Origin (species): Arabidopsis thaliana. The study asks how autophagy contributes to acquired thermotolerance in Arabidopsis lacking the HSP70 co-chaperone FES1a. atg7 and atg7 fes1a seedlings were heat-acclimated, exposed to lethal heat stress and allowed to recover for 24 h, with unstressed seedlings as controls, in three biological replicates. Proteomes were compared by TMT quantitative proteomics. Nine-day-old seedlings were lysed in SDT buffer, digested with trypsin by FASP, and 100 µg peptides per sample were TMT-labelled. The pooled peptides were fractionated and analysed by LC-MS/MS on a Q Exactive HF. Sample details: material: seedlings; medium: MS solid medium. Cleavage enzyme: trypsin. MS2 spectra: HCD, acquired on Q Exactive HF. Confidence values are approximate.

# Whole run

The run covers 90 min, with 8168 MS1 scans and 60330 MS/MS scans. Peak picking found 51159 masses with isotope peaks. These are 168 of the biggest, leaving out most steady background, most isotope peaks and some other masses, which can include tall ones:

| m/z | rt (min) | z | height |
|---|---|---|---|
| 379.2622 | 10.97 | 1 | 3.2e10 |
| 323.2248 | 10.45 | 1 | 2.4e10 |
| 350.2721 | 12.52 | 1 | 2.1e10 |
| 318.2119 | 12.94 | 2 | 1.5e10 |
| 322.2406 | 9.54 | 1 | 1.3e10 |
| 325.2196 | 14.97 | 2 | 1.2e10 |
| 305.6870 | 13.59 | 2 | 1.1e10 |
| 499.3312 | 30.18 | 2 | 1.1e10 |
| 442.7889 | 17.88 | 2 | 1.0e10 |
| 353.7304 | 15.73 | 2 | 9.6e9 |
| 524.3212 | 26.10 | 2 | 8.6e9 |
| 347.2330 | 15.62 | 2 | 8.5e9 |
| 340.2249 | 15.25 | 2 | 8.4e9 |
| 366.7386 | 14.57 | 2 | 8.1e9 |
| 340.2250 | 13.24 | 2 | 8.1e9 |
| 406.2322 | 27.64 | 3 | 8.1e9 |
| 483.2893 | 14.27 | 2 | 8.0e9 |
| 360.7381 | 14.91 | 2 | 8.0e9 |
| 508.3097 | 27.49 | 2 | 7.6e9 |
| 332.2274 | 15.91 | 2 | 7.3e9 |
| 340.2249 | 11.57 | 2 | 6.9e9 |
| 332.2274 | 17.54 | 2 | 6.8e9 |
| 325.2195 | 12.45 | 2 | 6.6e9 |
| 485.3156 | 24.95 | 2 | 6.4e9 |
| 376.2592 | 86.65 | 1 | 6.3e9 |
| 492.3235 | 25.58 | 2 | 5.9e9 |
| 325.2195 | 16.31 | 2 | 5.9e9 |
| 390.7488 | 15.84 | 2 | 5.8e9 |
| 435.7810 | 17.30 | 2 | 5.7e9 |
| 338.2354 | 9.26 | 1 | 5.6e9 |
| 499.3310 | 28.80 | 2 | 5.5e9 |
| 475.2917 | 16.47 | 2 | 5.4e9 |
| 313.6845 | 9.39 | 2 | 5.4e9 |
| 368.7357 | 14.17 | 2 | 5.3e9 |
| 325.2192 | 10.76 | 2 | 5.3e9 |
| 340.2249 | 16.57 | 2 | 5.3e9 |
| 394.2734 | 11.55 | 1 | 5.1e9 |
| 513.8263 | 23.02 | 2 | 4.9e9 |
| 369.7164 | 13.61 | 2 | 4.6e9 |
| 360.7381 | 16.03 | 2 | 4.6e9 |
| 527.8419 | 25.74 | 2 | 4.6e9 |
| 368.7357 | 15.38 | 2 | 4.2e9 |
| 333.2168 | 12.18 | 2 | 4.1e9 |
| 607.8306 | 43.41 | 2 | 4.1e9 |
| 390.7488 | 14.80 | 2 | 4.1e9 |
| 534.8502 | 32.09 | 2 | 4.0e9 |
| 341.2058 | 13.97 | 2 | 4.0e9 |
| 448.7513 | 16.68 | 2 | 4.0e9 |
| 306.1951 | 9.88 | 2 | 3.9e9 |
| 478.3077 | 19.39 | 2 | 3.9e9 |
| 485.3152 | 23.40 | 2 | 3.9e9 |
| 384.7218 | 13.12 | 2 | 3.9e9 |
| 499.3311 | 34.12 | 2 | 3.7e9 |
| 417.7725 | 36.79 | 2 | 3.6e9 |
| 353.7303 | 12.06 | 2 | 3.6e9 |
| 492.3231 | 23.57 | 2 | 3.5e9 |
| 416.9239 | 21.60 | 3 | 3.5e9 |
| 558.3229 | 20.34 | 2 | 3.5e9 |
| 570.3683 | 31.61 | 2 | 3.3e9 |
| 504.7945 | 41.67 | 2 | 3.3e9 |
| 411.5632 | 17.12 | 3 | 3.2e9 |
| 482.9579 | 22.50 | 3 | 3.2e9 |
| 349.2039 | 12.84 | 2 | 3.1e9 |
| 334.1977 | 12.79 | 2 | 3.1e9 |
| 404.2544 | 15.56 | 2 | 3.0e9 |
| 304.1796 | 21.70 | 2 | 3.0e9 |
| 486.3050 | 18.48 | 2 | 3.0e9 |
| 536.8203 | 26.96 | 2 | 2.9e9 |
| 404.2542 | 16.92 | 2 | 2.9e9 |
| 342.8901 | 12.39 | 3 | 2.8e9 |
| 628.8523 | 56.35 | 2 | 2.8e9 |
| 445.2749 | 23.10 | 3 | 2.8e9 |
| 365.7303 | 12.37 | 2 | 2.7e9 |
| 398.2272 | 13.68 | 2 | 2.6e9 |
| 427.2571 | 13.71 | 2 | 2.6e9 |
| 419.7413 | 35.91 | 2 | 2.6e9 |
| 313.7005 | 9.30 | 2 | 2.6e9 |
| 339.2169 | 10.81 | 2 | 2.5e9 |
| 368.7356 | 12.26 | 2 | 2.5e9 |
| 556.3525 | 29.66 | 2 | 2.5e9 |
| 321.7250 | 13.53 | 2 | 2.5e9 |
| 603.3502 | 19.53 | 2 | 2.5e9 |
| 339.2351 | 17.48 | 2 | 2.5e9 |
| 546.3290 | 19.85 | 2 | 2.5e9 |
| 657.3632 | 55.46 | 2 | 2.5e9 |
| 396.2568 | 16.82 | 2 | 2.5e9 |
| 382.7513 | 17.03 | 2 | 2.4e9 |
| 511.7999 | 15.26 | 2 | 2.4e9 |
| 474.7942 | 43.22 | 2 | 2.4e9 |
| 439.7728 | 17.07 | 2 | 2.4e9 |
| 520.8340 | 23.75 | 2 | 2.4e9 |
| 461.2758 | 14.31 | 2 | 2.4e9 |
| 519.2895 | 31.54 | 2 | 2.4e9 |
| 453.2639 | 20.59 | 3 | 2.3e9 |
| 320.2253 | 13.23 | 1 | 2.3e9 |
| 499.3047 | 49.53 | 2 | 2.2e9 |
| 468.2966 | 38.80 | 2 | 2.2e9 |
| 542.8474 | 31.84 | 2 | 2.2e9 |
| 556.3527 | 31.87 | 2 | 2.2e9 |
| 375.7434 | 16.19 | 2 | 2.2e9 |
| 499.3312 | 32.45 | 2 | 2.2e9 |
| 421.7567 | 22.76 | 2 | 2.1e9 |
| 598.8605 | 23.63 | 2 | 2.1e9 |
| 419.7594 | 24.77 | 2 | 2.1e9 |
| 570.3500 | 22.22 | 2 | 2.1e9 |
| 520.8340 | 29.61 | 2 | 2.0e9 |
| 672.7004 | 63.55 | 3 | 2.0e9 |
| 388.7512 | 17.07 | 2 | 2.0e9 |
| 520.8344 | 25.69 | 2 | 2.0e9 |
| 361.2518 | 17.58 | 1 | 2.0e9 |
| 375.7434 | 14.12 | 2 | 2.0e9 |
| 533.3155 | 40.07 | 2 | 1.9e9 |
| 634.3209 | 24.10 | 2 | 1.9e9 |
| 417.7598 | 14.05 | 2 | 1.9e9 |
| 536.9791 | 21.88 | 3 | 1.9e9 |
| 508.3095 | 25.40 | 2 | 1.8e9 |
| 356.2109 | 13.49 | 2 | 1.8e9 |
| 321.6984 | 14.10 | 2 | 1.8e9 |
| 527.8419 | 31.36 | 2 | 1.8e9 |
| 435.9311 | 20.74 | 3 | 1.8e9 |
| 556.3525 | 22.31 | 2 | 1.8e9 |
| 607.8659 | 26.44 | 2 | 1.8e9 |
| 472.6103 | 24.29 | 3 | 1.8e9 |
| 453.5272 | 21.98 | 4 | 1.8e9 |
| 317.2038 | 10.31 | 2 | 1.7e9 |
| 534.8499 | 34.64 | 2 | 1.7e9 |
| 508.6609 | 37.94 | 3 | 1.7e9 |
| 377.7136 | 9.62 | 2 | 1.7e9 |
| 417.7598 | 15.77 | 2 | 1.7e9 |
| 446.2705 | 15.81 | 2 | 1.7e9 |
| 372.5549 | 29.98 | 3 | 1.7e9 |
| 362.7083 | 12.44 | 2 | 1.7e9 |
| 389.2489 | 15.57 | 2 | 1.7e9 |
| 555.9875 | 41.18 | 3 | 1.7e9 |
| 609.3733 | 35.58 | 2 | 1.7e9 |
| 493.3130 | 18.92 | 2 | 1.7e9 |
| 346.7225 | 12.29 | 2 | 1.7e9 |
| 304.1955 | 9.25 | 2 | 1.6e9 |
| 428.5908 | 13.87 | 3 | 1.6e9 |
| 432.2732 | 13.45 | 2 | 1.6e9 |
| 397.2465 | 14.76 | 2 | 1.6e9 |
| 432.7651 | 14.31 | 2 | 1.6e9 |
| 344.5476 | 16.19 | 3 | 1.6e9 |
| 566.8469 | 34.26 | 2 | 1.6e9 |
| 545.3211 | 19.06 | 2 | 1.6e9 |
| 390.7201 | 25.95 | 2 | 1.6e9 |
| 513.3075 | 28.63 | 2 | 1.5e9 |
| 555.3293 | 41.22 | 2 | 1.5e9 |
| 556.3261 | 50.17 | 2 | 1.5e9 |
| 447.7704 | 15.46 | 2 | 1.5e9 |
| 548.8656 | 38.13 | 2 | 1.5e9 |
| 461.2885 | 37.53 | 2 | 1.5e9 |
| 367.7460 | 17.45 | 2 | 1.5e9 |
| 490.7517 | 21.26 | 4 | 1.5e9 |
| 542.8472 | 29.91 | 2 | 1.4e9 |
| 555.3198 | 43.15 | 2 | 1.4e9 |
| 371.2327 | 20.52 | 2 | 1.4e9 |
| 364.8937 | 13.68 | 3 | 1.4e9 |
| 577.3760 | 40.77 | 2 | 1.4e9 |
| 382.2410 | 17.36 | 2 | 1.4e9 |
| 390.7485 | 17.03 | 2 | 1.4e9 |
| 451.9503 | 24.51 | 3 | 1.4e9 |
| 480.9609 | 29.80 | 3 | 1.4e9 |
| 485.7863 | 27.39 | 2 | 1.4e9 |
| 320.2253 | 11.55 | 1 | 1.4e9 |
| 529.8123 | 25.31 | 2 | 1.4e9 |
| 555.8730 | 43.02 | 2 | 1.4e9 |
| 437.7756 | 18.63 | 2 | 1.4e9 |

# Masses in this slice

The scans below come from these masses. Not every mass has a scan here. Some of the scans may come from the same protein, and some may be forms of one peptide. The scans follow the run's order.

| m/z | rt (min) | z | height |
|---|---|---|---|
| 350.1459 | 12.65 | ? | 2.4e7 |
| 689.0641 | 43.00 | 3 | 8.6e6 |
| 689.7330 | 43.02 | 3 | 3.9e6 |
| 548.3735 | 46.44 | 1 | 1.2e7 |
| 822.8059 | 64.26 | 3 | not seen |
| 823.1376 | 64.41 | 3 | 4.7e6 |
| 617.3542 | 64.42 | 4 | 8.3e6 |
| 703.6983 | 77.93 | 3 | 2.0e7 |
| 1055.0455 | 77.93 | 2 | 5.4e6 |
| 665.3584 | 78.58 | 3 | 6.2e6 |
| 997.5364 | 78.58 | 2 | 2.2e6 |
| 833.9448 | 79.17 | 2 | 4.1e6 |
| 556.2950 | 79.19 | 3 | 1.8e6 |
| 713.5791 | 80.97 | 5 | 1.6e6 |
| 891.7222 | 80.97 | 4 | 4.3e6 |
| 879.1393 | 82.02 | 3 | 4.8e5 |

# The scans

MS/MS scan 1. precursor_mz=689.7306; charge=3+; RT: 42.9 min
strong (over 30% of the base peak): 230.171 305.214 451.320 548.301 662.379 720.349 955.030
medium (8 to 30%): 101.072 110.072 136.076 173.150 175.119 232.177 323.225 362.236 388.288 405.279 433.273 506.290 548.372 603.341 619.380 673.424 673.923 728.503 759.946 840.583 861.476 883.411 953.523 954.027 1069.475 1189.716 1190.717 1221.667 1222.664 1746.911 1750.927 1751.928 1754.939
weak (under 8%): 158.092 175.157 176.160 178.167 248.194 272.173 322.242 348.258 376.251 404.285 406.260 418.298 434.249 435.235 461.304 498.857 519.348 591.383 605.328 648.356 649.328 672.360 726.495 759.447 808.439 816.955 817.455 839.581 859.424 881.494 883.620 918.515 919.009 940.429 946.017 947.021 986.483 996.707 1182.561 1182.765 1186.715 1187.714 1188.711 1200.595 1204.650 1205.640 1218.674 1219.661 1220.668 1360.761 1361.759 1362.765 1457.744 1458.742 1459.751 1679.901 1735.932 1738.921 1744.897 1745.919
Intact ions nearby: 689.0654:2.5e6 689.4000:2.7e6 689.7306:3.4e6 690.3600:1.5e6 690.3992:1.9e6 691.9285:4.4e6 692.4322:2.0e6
Assigned peaks: 451.320 (y1), 883.620 (y2), 996.707 (y3), 498.857 (y3++), 1182.765 (y5), 673.424 (y6++), 759.447 (y8++), 816.955 (y9++), 433.273 (b1), 548.301 (b2), 605.328 (b3), 720.349 (b4), 883.411 (b5), 940.429 (b6), 1069.475 (b7), 1182.561 (b8), 808.439 (y9-NH3++), 405.279 (a1), 101.072 (imm(Q)), 136.076 (imm(Y)), 305.214 (cleaved tag), 673.923 (y6++ 13C), 759.946 (y8++ 13C), 817.455 (y9++ 13C)
Candidate: [TMTpro]-QDGDYGELK[TMTpro]K[TMTpro] at M+2, secure
Source protein: T1N15.25 (Q9LP61)

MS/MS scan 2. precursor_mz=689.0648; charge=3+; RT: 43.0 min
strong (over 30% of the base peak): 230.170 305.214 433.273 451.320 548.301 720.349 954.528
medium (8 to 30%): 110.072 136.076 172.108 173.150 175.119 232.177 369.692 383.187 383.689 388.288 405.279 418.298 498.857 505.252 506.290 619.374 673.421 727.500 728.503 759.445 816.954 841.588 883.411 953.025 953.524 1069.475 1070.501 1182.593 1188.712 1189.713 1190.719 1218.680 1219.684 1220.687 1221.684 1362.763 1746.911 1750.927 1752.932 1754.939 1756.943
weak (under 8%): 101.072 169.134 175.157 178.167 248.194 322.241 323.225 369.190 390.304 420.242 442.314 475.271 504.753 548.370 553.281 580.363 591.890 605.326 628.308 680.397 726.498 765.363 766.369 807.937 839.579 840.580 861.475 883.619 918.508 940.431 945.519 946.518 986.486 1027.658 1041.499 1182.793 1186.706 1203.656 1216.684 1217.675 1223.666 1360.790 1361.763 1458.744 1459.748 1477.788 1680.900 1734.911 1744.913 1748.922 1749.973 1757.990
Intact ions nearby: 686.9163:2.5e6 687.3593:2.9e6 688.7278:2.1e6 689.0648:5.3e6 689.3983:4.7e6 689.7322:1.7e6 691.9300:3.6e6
Assigned peaks: 451.320 (y1), 883.619 (y2), 442.314 (y2++), 498.857 (y3++), 591.890 (y5++), 673.421 (y6++), 759.445 (y8++), 816.954 (y9++), 433.273 (b1), 548.301 (b2), 605.326 (b3), 720.349 (b4), 883.411 (b5), 940.431 (b6), 1069.475 (b7), 807.937 (b9++), 405.279 (a1), 101.072 (imm(Q)), 136.076 (imm(Y)), 305.214 (cleaved tag)
Candidate: [TMTpro]-QDGDYGELK[TMTpro]K[TMTpro], secure
Source protein: T1N15.25 (Q9LP61)

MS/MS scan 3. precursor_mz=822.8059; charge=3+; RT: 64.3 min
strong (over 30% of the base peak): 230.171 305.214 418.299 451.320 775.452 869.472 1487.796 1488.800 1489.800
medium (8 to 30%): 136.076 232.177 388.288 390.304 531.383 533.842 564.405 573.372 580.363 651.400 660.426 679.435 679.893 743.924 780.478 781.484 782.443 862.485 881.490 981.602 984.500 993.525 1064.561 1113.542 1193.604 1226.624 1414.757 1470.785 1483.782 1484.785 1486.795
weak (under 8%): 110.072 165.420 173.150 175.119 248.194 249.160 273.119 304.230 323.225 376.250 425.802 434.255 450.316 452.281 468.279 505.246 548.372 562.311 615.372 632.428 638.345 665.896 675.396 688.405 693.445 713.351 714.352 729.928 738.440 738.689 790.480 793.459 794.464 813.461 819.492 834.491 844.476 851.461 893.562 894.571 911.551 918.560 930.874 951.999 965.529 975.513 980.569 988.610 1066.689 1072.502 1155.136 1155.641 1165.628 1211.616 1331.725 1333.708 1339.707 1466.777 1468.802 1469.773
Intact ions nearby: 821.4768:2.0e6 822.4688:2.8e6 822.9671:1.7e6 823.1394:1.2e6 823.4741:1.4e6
Assigned peaks: 451.320 (y1), 564.405 (y2), 679.435 (y3), 794.464 (y4), 881.490 (y5), 980.569 (y6), 418.299 (b1), 425.802 (b2++), 533.842 (b4++), 615.372 (b5++), 679.893 (b6++), 743.924 (b7++), 793.459 (b8++), 951.999 (b11++), 390.304 (a1), 136.076 (imm(Y)), 305.214 (cleaved tag)
Candidate: [TMTpro]-LK[TMTpro]TDYEQVSDDIK[TMTpro], secure
Source protein: H/ACA ribonucleoprotein complex subunit 2-like protein (At5g08180, Q9LEY9)

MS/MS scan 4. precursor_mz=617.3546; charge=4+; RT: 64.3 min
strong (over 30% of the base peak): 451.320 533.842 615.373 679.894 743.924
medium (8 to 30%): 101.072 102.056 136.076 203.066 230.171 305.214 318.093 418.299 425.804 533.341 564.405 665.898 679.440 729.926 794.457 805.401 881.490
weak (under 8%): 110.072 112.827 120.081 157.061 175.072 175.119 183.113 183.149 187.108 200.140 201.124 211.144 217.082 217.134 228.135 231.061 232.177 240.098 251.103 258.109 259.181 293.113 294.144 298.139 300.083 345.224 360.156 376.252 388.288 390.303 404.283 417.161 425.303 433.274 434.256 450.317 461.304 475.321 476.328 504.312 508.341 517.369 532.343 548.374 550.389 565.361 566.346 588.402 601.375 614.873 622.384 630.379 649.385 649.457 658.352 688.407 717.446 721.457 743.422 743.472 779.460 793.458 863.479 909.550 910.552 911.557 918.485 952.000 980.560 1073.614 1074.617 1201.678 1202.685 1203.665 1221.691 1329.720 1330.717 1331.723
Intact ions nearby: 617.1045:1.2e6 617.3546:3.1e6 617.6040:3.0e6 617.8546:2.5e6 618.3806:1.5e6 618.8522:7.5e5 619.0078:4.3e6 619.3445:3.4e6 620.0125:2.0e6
Same neutral mass as scan 3, at another charge and at about the same time. Shared peaks include scan 3's b7++, b8++, b11++, y1, y2, y4, y5 and y6.
Assigned peaks: 451.320 (y1), 564.405 (y2), 794.457 (y4), 881.490 (y5), 980.560 (y6), 418.299 (b1), 425.804 (b2++), 476.328 (b3++), 533.842 (b4++), 615.373 (b5++), 679.894 (b6++), 743.924 (b7++), 793.458 (b8++), 952.000 (b11++), 863.479 (y5-H2O), 390.303 (a1), 175.072 (SD-CO internal), 187.108 (VS internal), 200.140 (QV-CO internal), 203.066 (SD internal), 217.082 (TD internal), 228.135 (QV internal), 231.061 (DD internal), 240.098 (EQ-H2O internal), 258.109 (EQ internal), 293.113 (YE internal), 300.083 (SDD-H2O internal), 318.093 (SDD internal), 417.161 (VSDD internal), 649.385 (K[TMTpro]TD internal), 101.072 (imm(Q)), 102.056 (imm(E)), 136.076 (imm(Y)), 305.214 (cleaved tag)
Candidate: [TMTpro]-LK[TMTpro]TDYEQVSDDIK[TMTpro], secure
Source protein: H/ACA ribonucleoprotein complex subunit 2-like protein (At5g08180, Q9LEY9)

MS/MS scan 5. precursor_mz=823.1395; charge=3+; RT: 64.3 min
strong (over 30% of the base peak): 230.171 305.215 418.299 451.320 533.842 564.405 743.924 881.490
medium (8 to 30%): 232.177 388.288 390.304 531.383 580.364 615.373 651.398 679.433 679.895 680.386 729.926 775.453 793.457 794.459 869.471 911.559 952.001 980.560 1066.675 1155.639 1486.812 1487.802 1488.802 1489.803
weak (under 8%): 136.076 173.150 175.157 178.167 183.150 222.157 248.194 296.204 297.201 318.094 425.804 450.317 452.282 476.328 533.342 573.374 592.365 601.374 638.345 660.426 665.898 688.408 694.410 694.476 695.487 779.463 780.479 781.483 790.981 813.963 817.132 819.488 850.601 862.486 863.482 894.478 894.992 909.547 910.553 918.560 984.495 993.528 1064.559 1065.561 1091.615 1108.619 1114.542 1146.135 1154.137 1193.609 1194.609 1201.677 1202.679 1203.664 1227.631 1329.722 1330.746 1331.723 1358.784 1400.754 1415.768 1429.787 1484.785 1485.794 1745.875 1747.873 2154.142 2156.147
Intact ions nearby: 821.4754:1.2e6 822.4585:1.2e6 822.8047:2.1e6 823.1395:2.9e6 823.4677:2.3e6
Assigned peaks: 451.320 (y1), 564.405 (y2), 679.433 (y3), 794.459 (y4), 881.490 (y5), 980.560 (y6), 1108.619 (y7), 418.299 (b1), 850.601 (b2), 425.804 (b2++), 476.328 (b3++), 1066.675 (b4), 533.842 (b4++), 615.373 (b5++), 1358.784 (b6), 679.895 (b6++), 743.924 (b7++), 793.457 (b8++), 952.001 (b11++), 863.482 (y5-H2O), 390.304 (a1), 817.132 (precursor-NH3+++), 318.094 (SDD internal), 136.076 (imm(Y)), 305.215 (cleaved tag)
Candidate: [TMTpro]-LK[TMTpro]TDYEQVSDDIK[TMTpro] at M+1, secure
Source protein: H/ACA ribonucleoprotein complex subunit 2-like protein (At5g08180, Q9LEY9)

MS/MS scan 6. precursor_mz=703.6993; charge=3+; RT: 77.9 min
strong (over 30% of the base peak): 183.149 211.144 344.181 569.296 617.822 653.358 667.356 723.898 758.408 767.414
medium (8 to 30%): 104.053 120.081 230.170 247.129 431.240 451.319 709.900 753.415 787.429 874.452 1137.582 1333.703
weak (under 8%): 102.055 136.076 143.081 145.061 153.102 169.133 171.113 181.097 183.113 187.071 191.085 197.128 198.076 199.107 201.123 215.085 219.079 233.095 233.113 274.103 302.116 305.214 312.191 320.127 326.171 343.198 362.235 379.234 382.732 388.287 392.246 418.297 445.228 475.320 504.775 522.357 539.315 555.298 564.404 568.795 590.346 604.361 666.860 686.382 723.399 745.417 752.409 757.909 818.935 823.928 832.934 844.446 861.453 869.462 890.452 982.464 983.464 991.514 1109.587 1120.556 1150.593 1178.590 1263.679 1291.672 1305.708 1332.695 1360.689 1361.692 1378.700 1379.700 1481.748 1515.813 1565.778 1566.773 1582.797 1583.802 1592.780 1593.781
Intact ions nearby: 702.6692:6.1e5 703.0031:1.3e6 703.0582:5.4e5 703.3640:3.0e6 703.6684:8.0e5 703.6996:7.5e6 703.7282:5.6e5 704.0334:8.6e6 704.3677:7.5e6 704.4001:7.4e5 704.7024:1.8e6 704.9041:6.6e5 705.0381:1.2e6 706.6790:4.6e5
Assigned peaks: 247.129 (y2), 344.181 (y3), 445.228 (y4), 362.235 (b1), 475.320 (b2), 590.346 (b3), 431.240 (b5++), 504.775 (b6++), 1137.582 (b7), 569.296 (b7++), 617.822 (b8++), 1333.703 (b9), 667.356 (b9++), 723.898 (b10++), 767.414 (b11++), 832.934 (b12++), 326.171 (y3-H2O), 844.446 (b5-NH3), 991.514 (b6-NH3), 1120.556 (b7-NH3), 1515.813 (b11-H2O), 758.408 (b11-H2O++), 823.928 (b12-H2O++), 874.452 (b13-H2O++), 1109.587 (a7), 1305.708 (a9), 169.133 (PV-CO internal), 171.113 (TP-CO internal), 181.097 (TP-H2O internal), 183.113 (LS-H2O internal), 183.149 (PL-CO internal), 191.085 (SM-CO internal), 197.128 (PV internal), 199.107 (TP internal), 201.123 (LS internal), 211.144 (PL internal), 215.085 (MT-H2O internal), 219.079 (SM internal), 233.095 (MT internal), 302.116 (SMT-H2O internal), 312.191 (TPL internal), 320.127 (SMT internal), 102.055 (imm(E)), 104.053 (imm(M)), 120.081 (imm(F)), 305.214 (cleaved tag)
Candidate: [TMTpro]-GIDRDFEPVLSMTPLN[Deamidated], secure
Source protein: Photosystem II CP43 reaction center protein (psbC, P56778)

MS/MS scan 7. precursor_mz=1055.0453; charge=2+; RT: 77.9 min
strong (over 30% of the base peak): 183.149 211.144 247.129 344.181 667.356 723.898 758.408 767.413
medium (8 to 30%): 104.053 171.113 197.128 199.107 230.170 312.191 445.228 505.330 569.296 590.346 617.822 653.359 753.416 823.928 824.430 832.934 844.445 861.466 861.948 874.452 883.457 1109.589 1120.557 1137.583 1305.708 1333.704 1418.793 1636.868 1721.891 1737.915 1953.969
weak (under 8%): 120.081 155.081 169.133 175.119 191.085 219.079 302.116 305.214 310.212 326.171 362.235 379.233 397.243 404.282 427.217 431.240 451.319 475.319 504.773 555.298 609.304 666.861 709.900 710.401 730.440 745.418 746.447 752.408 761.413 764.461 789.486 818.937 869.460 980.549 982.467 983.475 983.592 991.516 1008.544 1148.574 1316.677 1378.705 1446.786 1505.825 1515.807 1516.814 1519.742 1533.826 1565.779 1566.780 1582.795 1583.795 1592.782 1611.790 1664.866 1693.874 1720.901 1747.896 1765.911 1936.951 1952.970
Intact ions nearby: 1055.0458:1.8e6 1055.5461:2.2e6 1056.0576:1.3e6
Same neutral mass as scan 6, at another charge and at about the same time. The peaks in common include that scan's b9, b9++, b10++, b11++, b12++, y2, y3 and y4.
Assigned peaks: 247.129 (y2), 344.181 (y3), 445.228 (y4), 1519.742 (y13), 362.235 (b1), 475.319 (b2), 590.346 (b3), 746.447 (b4), 861.466 (b5), 1008.544 (b6), 1137.583 (b7), 617.822 (b8++), 1333.704 (b9), 667.356 (b9++), 1446.786 (b10), 723.898 (b10++), 1533.826 (b11), 767.413 (b11++), 1664.866 (b12), 832.934 (b12++), 1765.911 (b13), 883.457 (b13++), 326.171 (y3-H2O), 427.217 (y4-H2O), 844.445 (b5-NH3), 991.516 (b6-NH3), 1120.557 (b7-NH3), 609.304 (b8-NH3++), 1316.677 (b9-NH3), 1515.807 (b11-H2O), 758.408 (b11-H2O++), 823.928 (b12-H2O++), 1747.896 (b13-H2O), 874.452 (b13-H2O++), 980.549 (a6), 1109.589 (a7), 1305.708 (a9), 1418.793 (a10), 1505.825 (a11), 1636.868 (a12), 1737.915 (a13), 169.133 (PV-CO internal), 171.113 (TP-CO internal), 183.149 (PL-CO internal), 191.085 (SM-CO internal), 197.128 (PV internal), 199.107 (TP internal), 211.144 (PL internal), 219.079 (SM internal), 310.212 (PVL internal), 312.191 (TPL internal), 397.243 (PVLS internal), 104.053 (imm(M)), 120.081 (imm(F)), 305.214 (cleaved tag), 824.430 (b12-H2O++ 13C), 1516.814 (b11-H2O 13C)
Candidate: [TMTpro]-GIDRDFEPVLSMTPLN[Deamidated], secure
Source protein: Photosystem II CP43 reaction center protein (psbC, P56778)

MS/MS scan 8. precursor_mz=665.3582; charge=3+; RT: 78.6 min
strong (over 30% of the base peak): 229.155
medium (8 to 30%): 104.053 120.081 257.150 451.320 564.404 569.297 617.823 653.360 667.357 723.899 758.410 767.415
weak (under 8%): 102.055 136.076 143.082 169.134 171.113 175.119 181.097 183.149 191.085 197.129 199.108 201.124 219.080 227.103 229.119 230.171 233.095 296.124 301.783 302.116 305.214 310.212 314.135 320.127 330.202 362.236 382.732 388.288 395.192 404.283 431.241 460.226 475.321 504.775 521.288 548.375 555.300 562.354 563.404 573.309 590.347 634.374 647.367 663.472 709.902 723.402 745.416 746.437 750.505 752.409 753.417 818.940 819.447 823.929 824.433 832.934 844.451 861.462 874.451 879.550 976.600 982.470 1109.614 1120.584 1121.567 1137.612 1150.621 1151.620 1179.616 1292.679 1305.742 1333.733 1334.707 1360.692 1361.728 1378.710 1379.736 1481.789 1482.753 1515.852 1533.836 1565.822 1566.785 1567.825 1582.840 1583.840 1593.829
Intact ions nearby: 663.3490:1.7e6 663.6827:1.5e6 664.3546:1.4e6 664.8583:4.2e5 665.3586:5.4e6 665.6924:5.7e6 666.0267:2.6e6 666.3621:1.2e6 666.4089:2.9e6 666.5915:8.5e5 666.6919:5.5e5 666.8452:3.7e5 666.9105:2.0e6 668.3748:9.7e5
Relative to scan 7, the neutral mass is about 115.02 Da lighter. The peaks in common include that scan's b2, b3, b8++, b9++, b10++, b11, b11++ and b12++. Shifted by that mass: that scan's y3 to 229.155 (y2 here), y4 to 330.202 (y3 here).
Assigned peaks: 229.155 (y2), 330.202 (y3), 362.236 (b1), 475.321 (b2), 590.347 (b3), 431.241 (b5++), 504.775 (b6++), 569.297 (b7++), 617.823 (b8++), 667.357 (b9++), 723.899 (b10++), 1533.836 (b11), 767.415 (b11++), 832.934 (b12++), 844.451 (b5-NH3), 758.410 (b11-H2O++), 823.929 (b12-H2O++), 874.451 (b13-H2O++), 562.354 (a3), 169.134 (PV-CO internal), 171.113 (TP-CO internal), 181.097 (TP-H2O internal), 191.085 (SM-CO internal), 197.129 (PV internal), 199.108 (TP internal), 201.124 (LS internal), 219.080 (SM internal), 227.103 (EP internal), 229.119 (ID internal), 233.095 (MT internal), 302.116 (SMT-H2O internal), 310.212 (PVL internal), 320.127 (SMT internal), 102.055 (imm(E)), 104.053 (imm(M)), 120.081 (imm(F)), 305.214 (cleaved tag), 824.433 (b12-H2O++ 13C)
Candidate: [TMTpro]-GIDRDFEPVLSMTPL, secure
Source protein: Photosystem II CP43 reaction center protein (psbC, P56778)

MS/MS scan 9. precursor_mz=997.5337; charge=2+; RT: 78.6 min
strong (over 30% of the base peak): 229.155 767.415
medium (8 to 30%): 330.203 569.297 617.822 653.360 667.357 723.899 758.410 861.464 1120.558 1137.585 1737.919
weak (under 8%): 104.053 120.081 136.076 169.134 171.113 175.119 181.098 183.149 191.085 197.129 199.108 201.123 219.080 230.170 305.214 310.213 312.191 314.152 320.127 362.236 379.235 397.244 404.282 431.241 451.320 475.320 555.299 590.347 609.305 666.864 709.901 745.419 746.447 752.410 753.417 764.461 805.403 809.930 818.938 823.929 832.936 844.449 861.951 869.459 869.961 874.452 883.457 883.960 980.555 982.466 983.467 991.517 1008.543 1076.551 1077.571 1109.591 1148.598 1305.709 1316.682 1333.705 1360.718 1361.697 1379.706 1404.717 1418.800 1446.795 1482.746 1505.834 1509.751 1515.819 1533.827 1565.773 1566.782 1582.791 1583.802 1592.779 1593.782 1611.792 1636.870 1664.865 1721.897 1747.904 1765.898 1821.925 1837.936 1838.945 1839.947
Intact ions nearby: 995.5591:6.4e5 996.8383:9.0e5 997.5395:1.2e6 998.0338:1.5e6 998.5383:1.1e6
Same neutral mass as scan 8, at another charge and at about the same time. Shared peaks include that scan's b8++, b9++, b10++, b11, b11++, b12++, y2 and y3.
Assigned peaks: 229.155 (y2), 330.203 (y3), 1404.717 (y12), 362.236 (b1), 475.320 (b2), 590.347 (b3), 746.447 (b4), 1008.543 (b6), 1137.585 (b7), 569.297 (b7++), 617.822 (b8++), 1333.705 (b9), 667.357 (b9++), 1446.795 (b10), 723.899 (b10++), 1533.827 (b11), 767.415 (b11++), 1664.865 (b12), 832.936 (b12++), 1765.898 (b13), 883.457 (b13++), 312.191 (y3-H2O), 844.449 (b5-NH3), 991.517 (b6-NH3), 1120.558 (b7-NH3), 609.305 (b8-NH3++), 1316.682 (b9-NH3), 1515.819 (b11-H2O), 758.410 (b11-H2O++), 823.929 (b12-H2O++), 1747.904 (b13-H2O), 874.452 (b13-H2O++), 980.555 (a6), 1109.591 (a7), 1305.709 (a9), 1418.800 (a10), 1505.834 (a11), 1636.870 (a12), 1737.919 (a13), 169.134 (PV-CO internal), 171.113 (TP-CO internal), 181.098 (TP-H2O internal), 191.085 (SM-CO internal), 197.129 (PV internal), 199.108 (TP internal), 201.123 (LS internal), 219.080 (SM internal), 310.213 (PVL internal), 320.127 (SMT internal), 397.244 (PVLS internal), 104.053 (imm(M)), 120.081 (imm(F)), 305.214 (cleaved tag), 883.960 (b13++ 13C)
Candidate: [TMTpro]-GIDRDFEPVLSMTPL, secure
Source protein: Photosystem II CP43 reaction center protein (psbC, P56778)

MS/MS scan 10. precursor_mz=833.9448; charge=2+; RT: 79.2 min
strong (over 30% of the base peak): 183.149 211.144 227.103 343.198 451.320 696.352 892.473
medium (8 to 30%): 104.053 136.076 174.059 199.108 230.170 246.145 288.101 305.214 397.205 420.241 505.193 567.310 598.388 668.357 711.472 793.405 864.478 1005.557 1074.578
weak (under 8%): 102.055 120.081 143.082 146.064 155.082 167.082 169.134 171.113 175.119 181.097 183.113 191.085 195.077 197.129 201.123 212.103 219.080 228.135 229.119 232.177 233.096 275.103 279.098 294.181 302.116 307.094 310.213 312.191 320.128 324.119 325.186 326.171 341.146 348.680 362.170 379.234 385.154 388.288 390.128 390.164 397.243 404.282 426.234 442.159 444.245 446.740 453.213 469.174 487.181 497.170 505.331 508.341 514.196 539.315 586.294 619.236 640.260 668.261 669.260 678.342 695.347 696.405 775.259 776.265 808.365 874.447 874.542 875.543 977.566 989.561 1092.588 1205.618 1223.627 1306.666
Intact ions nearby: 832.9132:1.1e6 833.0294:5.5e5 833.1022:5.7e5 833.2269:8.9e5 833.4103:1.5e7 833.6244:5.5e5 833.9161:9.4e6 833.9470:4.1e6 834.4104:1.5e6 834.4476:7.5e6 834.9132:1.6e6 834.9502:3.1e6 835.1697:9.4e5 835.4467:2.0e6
Assigned peaks: 246.145 (y2), 343.198 (y3), 444.245 (y4), 420.241 (b1), 567.310 (b2), 696.352 (b3), 793.405 (b4), 892.473 (b5), 1005.557 (b6), 1092.588 (b7), 1223.627 (b8), 228.135 (y2-H2O), 229.119 (y2-NH3), 325.186 (y3-H2O), 326.171 (y3-NH3), 426.234 (y4-H2O), 678.342 (b3-H2O), 1074.578 (b7-H2O), 1205.618 (b8-H2O), 1306.666 (b9-H2O), 539.315 (a2), 668.357 (a3), 864.478 (a5), 977.566 (a6), 169.134 (PV-CO internal), 171.113 (TP-CO internal), 181.097 (TP-H2O internal), 183.113 (LS-H2O internal), 183.149 (PL-CO internal), 191.085 (SM-CO internal), 197.129 (PV internal), 199.108 (TP internal), 201.123 (LS internal), 211.144 (PL internal), 219.080 (SM internal), 227.103 (EP internal), 233.096 (MT internal), 294.181 (TPL-H2O internal), 302.116 (SMT-H2O internal), 310.213 (PVL internal), 312.191 (TPL internal), 320.128 (SMT internal), 397.243 (PVLS internal), 102.055 (imm(E)), 104.053 (imm(M)), 120.081 (imm(F)), 305.214 (cleaved tag)
Candidate: [TMTpro]-DFEPVLSMTPLN, probable
Source protein: Photosystem II CP43 reaction center protein (psbC, P56778)

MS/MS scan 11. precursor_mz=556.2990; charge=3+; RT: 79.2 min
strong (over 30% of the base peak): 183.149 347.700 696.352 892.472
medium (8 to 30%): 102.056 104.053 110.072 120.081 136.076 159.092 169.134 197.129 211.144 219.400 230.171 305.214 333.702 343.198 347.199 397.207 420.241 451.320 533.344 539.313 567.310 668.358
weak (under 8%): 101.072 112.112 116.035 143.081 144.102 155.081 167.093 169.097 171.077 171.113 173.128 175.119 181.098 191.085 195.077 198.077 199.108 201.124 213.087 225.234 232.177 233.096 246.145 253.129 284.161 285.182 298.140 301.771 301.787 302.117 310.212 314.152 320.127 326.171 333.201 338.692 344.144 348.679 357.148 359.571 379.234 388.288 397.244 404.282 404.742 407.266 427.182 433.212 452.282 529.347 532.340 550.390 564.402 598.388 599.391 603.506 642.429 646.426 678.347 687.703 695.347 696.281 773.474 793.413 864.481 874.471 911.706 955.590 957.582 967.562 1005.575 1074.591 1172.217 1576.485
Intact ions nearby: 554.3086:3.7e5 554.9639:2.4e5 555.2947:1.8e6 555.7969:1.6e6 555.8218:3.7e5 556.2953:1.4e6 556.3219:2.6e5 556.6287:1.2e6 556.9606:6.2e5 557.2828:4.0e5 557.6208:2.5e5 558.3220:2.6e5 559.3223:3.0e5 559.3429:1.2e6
Same neutral mass as scan 10, at another charge and at about the same time. The peaks in common include that scan's b1, b2, b3, b4, b5, y2 and y3.
Assigned peaks: 246.145 (y2), 343.198 (y3), 874.471 (y8), 420.241 (b1), 567.310 (b2), 696.352 (b3), 793.413 (b4), 892.472 (b5), 116.035 (y1-NH3), 326.171 (y3-NH3), 678.347 (b3-H2O), 539.313 (a2), 668.358 (a3), 864.481 (a5), 302.117 (SMT-H2O internal), 310.212 (PVL internal), 320.127 (SMT internal), 397.244 (PVLS internal), 433.212 (LSMT internal), 102.056 (imm(E)), 104.053 (imm(M)), 120.081 (imm(F)), 305.214 (cleaved tag)
Candidate: [TMTpro]-DFEPVLSMTPLN, probable
Source protein: Photosystem II CP43 reaction center protein (psbC, P56778)

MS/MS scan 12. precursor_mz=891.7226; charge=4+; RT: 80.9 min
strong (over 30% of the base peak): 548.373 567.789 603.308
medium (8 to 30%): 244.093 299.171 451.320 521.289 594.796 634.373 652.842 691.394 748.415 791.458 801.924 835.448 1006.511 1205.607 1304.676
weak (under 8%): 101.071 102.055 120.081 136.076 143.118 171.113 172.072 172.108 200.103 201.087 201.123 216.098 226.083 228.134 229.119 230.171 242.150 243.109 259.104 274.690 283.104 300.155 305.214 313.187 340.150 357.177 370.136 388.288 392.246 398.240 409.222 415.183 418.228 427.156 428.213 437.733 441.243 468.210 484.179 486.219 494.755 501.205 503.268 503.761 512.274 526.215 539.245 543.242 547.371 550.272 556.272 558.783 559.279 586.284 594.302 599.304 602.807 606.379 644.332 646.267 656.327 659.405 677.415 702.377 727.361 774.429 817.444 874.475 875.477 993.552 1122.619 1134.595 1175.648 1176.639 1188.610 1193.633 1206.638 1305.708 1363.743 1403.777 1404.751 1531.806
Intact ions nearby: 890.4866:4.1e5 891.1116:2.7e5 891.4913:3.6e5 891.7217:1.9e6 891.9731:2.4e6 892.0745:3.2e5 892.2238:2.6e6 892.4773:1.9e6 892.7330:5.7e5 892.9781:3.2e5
Assigned peaks: 451.320 (y1), 548.373 (y2), 274.690 (y2++), 677.415 (y3), 791.458 (y4), 993.552 (y6), 1193.633 (y8), 1363.743 (y10), 392.246 (b1), 521.289 (b2), 634.373 (b3), 691.394 (b4), 748.415 (b5), 835.448 (b6), 1006.511 (b8), 1205.607 (b10), 1304.676 (b11), 1531.806 (b13), 659.405 (y3-H2O), 774.429 (y4-NH3), 875.477 (y5-NH3), 817.444 (b6-H2O), 606.379 (a3), 143.118 (IG-CO internal), 171.113 (IG internal), 172.072 (GN internal), 172.108 (QA-CO internal), 200.103 (QA internal), 201.087 (AE internal), 201.123 (DL-CO internal), 216.098 (TN internal), 228.134 (VQ internal), 229.119 (DL internal), 242.150 (IQ internal), 243.109 (NQ internal), 244.093 (QD internal), 259.104 (SGN internal), 299.171 (QAV internal), 300.155 (EIG internal), 313.187 (QAI internal), 357.177 (IQD internal), 398.240 (QAVV internal), 415.183 (DLEG internal), 428.213 (AIQD internal), 441.243 (QAIQ internal), 486.219 (QDLE internal), 101.071 (imm(Q)), 102.055 (imm(E)), 305.214 (cleaved tag)
Candidate: [TMTpro]-SEIGGSGNQAVVQAIQDLEGIAETTNEPK[TMTpro], secure
Source protein: T1N15.25 (Q9LP61)

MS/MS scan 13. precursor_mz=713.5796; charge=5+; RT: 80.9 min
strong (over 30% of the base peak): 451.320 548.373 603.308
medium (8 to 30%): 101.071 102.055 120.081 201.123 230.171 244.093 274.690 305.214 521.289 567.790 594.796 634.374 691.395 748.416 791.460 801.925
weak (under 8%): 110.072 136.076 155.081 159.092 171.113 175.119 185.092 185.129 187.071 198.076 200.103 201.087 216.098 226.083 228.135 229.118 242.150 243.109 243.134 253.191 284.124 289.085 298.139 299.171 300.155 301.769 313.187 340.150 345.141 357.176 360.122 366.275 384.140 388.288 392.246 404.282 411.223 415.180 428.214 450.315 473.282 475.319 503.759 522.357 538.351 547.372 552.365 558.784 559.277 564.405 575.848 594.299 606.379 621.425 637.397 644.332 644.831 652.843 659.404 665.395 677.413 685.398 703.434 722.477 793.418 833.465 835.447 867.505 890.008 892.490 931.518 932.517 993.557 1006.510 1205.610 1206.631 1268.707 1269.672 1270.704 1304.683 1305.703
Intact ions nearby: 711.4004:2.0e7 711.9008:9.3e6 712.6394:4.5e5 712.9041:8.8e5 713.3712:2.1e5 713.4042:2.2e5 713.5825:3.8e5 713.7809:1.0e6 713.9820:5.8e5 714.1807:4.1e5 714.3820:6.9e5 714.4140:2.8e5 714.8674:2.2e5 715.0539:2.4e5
Same neutral mass as scan 12, in a different charge state and at about the same time. The peaks in common include that scan's b10, b11, y1, y2, y2++, y3, y4 and y6.
Assigned peaks: 451.320 (y1), 548.373 (y2), 274.690 (y2++), 677.413 (y3), 791.460 (y4), 993.557 (y6), 392.246 (b1), 521.289 (b2), 634.374 (b3), 691.395 (b4), 748.416 (b5), 835.447 (b6), 1006.510 (b8), 1205.610 (b10), 1304.683 (b11), 659.404 (y3-H2O), 606.379 (a3), 171.113 (IG internal), 185.129 (AI internal), 187.071 (EG internal), 200.103 (QA internal), 201.087 (AE internal), 201.123 (DL-CO internal), 216.098 (TN internal), 228.135 (VQ internal), 229.118 (DL internal), 242.150 (IQ internal), 243.109 (NQ internal), 243.134 (EI internal), 244.093 (QD internal), 299.171 (QAV internal), 300.155 (EIG internal), 313.187 (QAI internal), 345.141 (TNE internal), 357.176 (IQD internal), 415.180 (DLEG internal), 428.214 (AIQD internal), 101.071 (imm(Q)), 102.055 (imm(E)), 305.214 (cleaved tag)
Candidate: [TMTpro]-SEIGGSGNQAVVQAIQDLEGIAETTNEPK[TMTpro], secure
Source protein: T1N15.25 (Q9LP61)

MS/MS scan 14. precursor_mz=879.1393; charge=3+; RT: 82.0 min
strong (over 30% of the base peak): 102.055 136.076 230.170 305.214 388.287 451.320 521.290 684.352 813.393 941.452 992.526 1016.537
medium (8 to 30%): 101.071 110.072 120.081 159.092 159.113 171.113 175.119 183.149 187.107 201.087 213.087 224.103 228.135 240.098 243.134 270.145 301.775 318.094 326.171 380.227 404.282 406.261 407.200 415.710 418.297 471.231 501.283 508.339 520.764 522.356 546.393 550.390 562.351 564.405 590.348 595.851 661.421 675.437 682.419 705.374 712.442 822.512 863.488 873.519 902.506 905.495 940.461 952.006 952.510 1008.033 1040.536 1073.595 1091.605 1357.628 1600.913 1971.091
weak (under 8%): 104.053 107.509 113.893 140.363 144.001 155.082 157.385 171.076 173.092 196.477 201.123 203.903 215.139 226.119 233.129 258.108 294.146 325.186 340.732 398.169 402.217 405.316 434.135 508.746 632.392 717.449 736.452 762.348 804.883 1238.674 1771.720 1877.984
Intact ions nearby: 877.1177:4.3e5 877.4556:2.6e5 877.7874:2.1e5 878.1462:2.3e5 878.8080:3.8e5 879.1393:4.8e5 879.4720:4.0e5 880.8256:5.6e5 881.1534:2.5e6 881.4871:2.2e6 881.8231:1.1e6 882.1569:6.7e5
Assigned peaks: 705.374 (y16+++), 406.261 (b1), 521.290 (b2), 684.352 (b3), 813.393 (b4), 941.452 (b5), 1040.536 (b6), 1357.628 (b9), 952.006 (b11++), 1016.537 (b12++), 902.506 (y14-H2O++), 318.094 (SDD internal), 661.421 (DIK[TMTpro] internal), 675.437 (IK[TMTpro]E internal), 101.071 (imm(Q)), 102.055 (imm(E)), 136.076 (imm(Y)), 305.214 (cleaved tag), 952.510 (b11++ 13C)
Candidate: [TMTpro]-TDYEQVSDDIK[TMTpro]ELATSVI at M+1, secure
Source protein: H/ACA ribonucleoprotein complex subunit 2-like protein (At5g08180, Q9LEY9)

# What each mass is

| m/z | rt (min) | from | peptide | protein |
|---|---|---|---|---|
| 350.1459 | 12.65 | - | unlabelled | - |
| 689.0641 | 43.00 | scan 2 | [TMTpro]-QDGDYGELK[TMTpro]K[TMTpro] | T1N15.25 (Q9LP61) |
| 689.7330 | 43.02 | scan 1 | [TMTpro]-QDGDYGELK[TMTpro]K[TMTpro] at M+2 | T1N15.25 (Q9LP61) |
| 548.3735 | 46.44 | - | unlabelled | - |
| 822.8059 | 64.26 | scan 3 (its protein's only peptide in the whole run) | [TMTpro]-LK[TMTpro]TDYEQVSDDIK[TMTpro] | At5g08180 (rests on one peptide) |
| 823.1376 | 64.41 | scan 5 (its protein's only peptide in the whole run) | [TMTpro]-LK[TMTpro]TDYEQVSDDIK[TMTpro] at M+1 | At5g08180 (rests on one peptide) |
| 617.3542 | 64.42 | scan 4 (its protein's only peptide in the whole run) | [TMTpro]-LK[TMTpro]TDYEQVSDDIK[TMTpro] | At5g08180 (rests on one peptide) |
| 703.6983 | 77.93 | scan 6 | [TMTpro]-GIDRDFEPVLSMTPLN[Deamidated] | psbC |
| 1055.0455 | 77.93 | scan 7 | [TMTpro]-GIDRDFEPVLSMTPLN[Deamidated] | psbC |
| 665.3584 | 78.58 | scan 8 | [TMTpro]-GIDRDFEPVLSMTPL | psbC |
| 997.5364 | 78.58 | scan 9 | [TMTpro]-GIDRDFEPVLSMTPL | psbC |
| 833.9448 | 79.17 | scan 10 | [TMTpro]-DFEPVLSMTPLN | psbC |
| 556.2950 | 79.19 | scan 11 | [TMTpro]-DFEPVLSMTPLN | psbC |
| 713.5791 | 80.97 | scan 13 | [TMTpro]-SEIGGSGNQAVVQAIQDLEGIAETTNEPK[TMTpro] | T1N15.25 (Q9LP61) |
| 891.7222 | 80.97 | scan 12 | [TMTpro]-SEIGGSGNQAVVQAIQDLEGIAETTNEPK[TMTpro] | T1N15.25 (Q9LP61) |
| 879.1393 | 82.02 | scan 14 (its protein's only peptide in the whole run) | [TMTpro]-TDYEQVSDDIK[TMTpro]ELATSVI at M+1 | At5g08180 (rests on one peptide) |

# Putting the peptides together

- Scans 1, 2, 12 and 13: 2 peptides of T1N15.25 (Q9LP61). These scans cover residues 504-513 and 531-559 of its 594 residues.
- Scans 3, 4, 5 and 14: 2 peptides of H/ACA ribonucleoprotein complex subunit 2-like protein (At5g08180, Q9LEY9). These scans cover residues 137-156 of its 156 residues.
- Scans 6, 7, 8, 9, 10 and 11: 3 peptides of Photosystem II CP43 reaction center protein (psbC, P56778). These scans cover residues 458-473 of its 473 residues.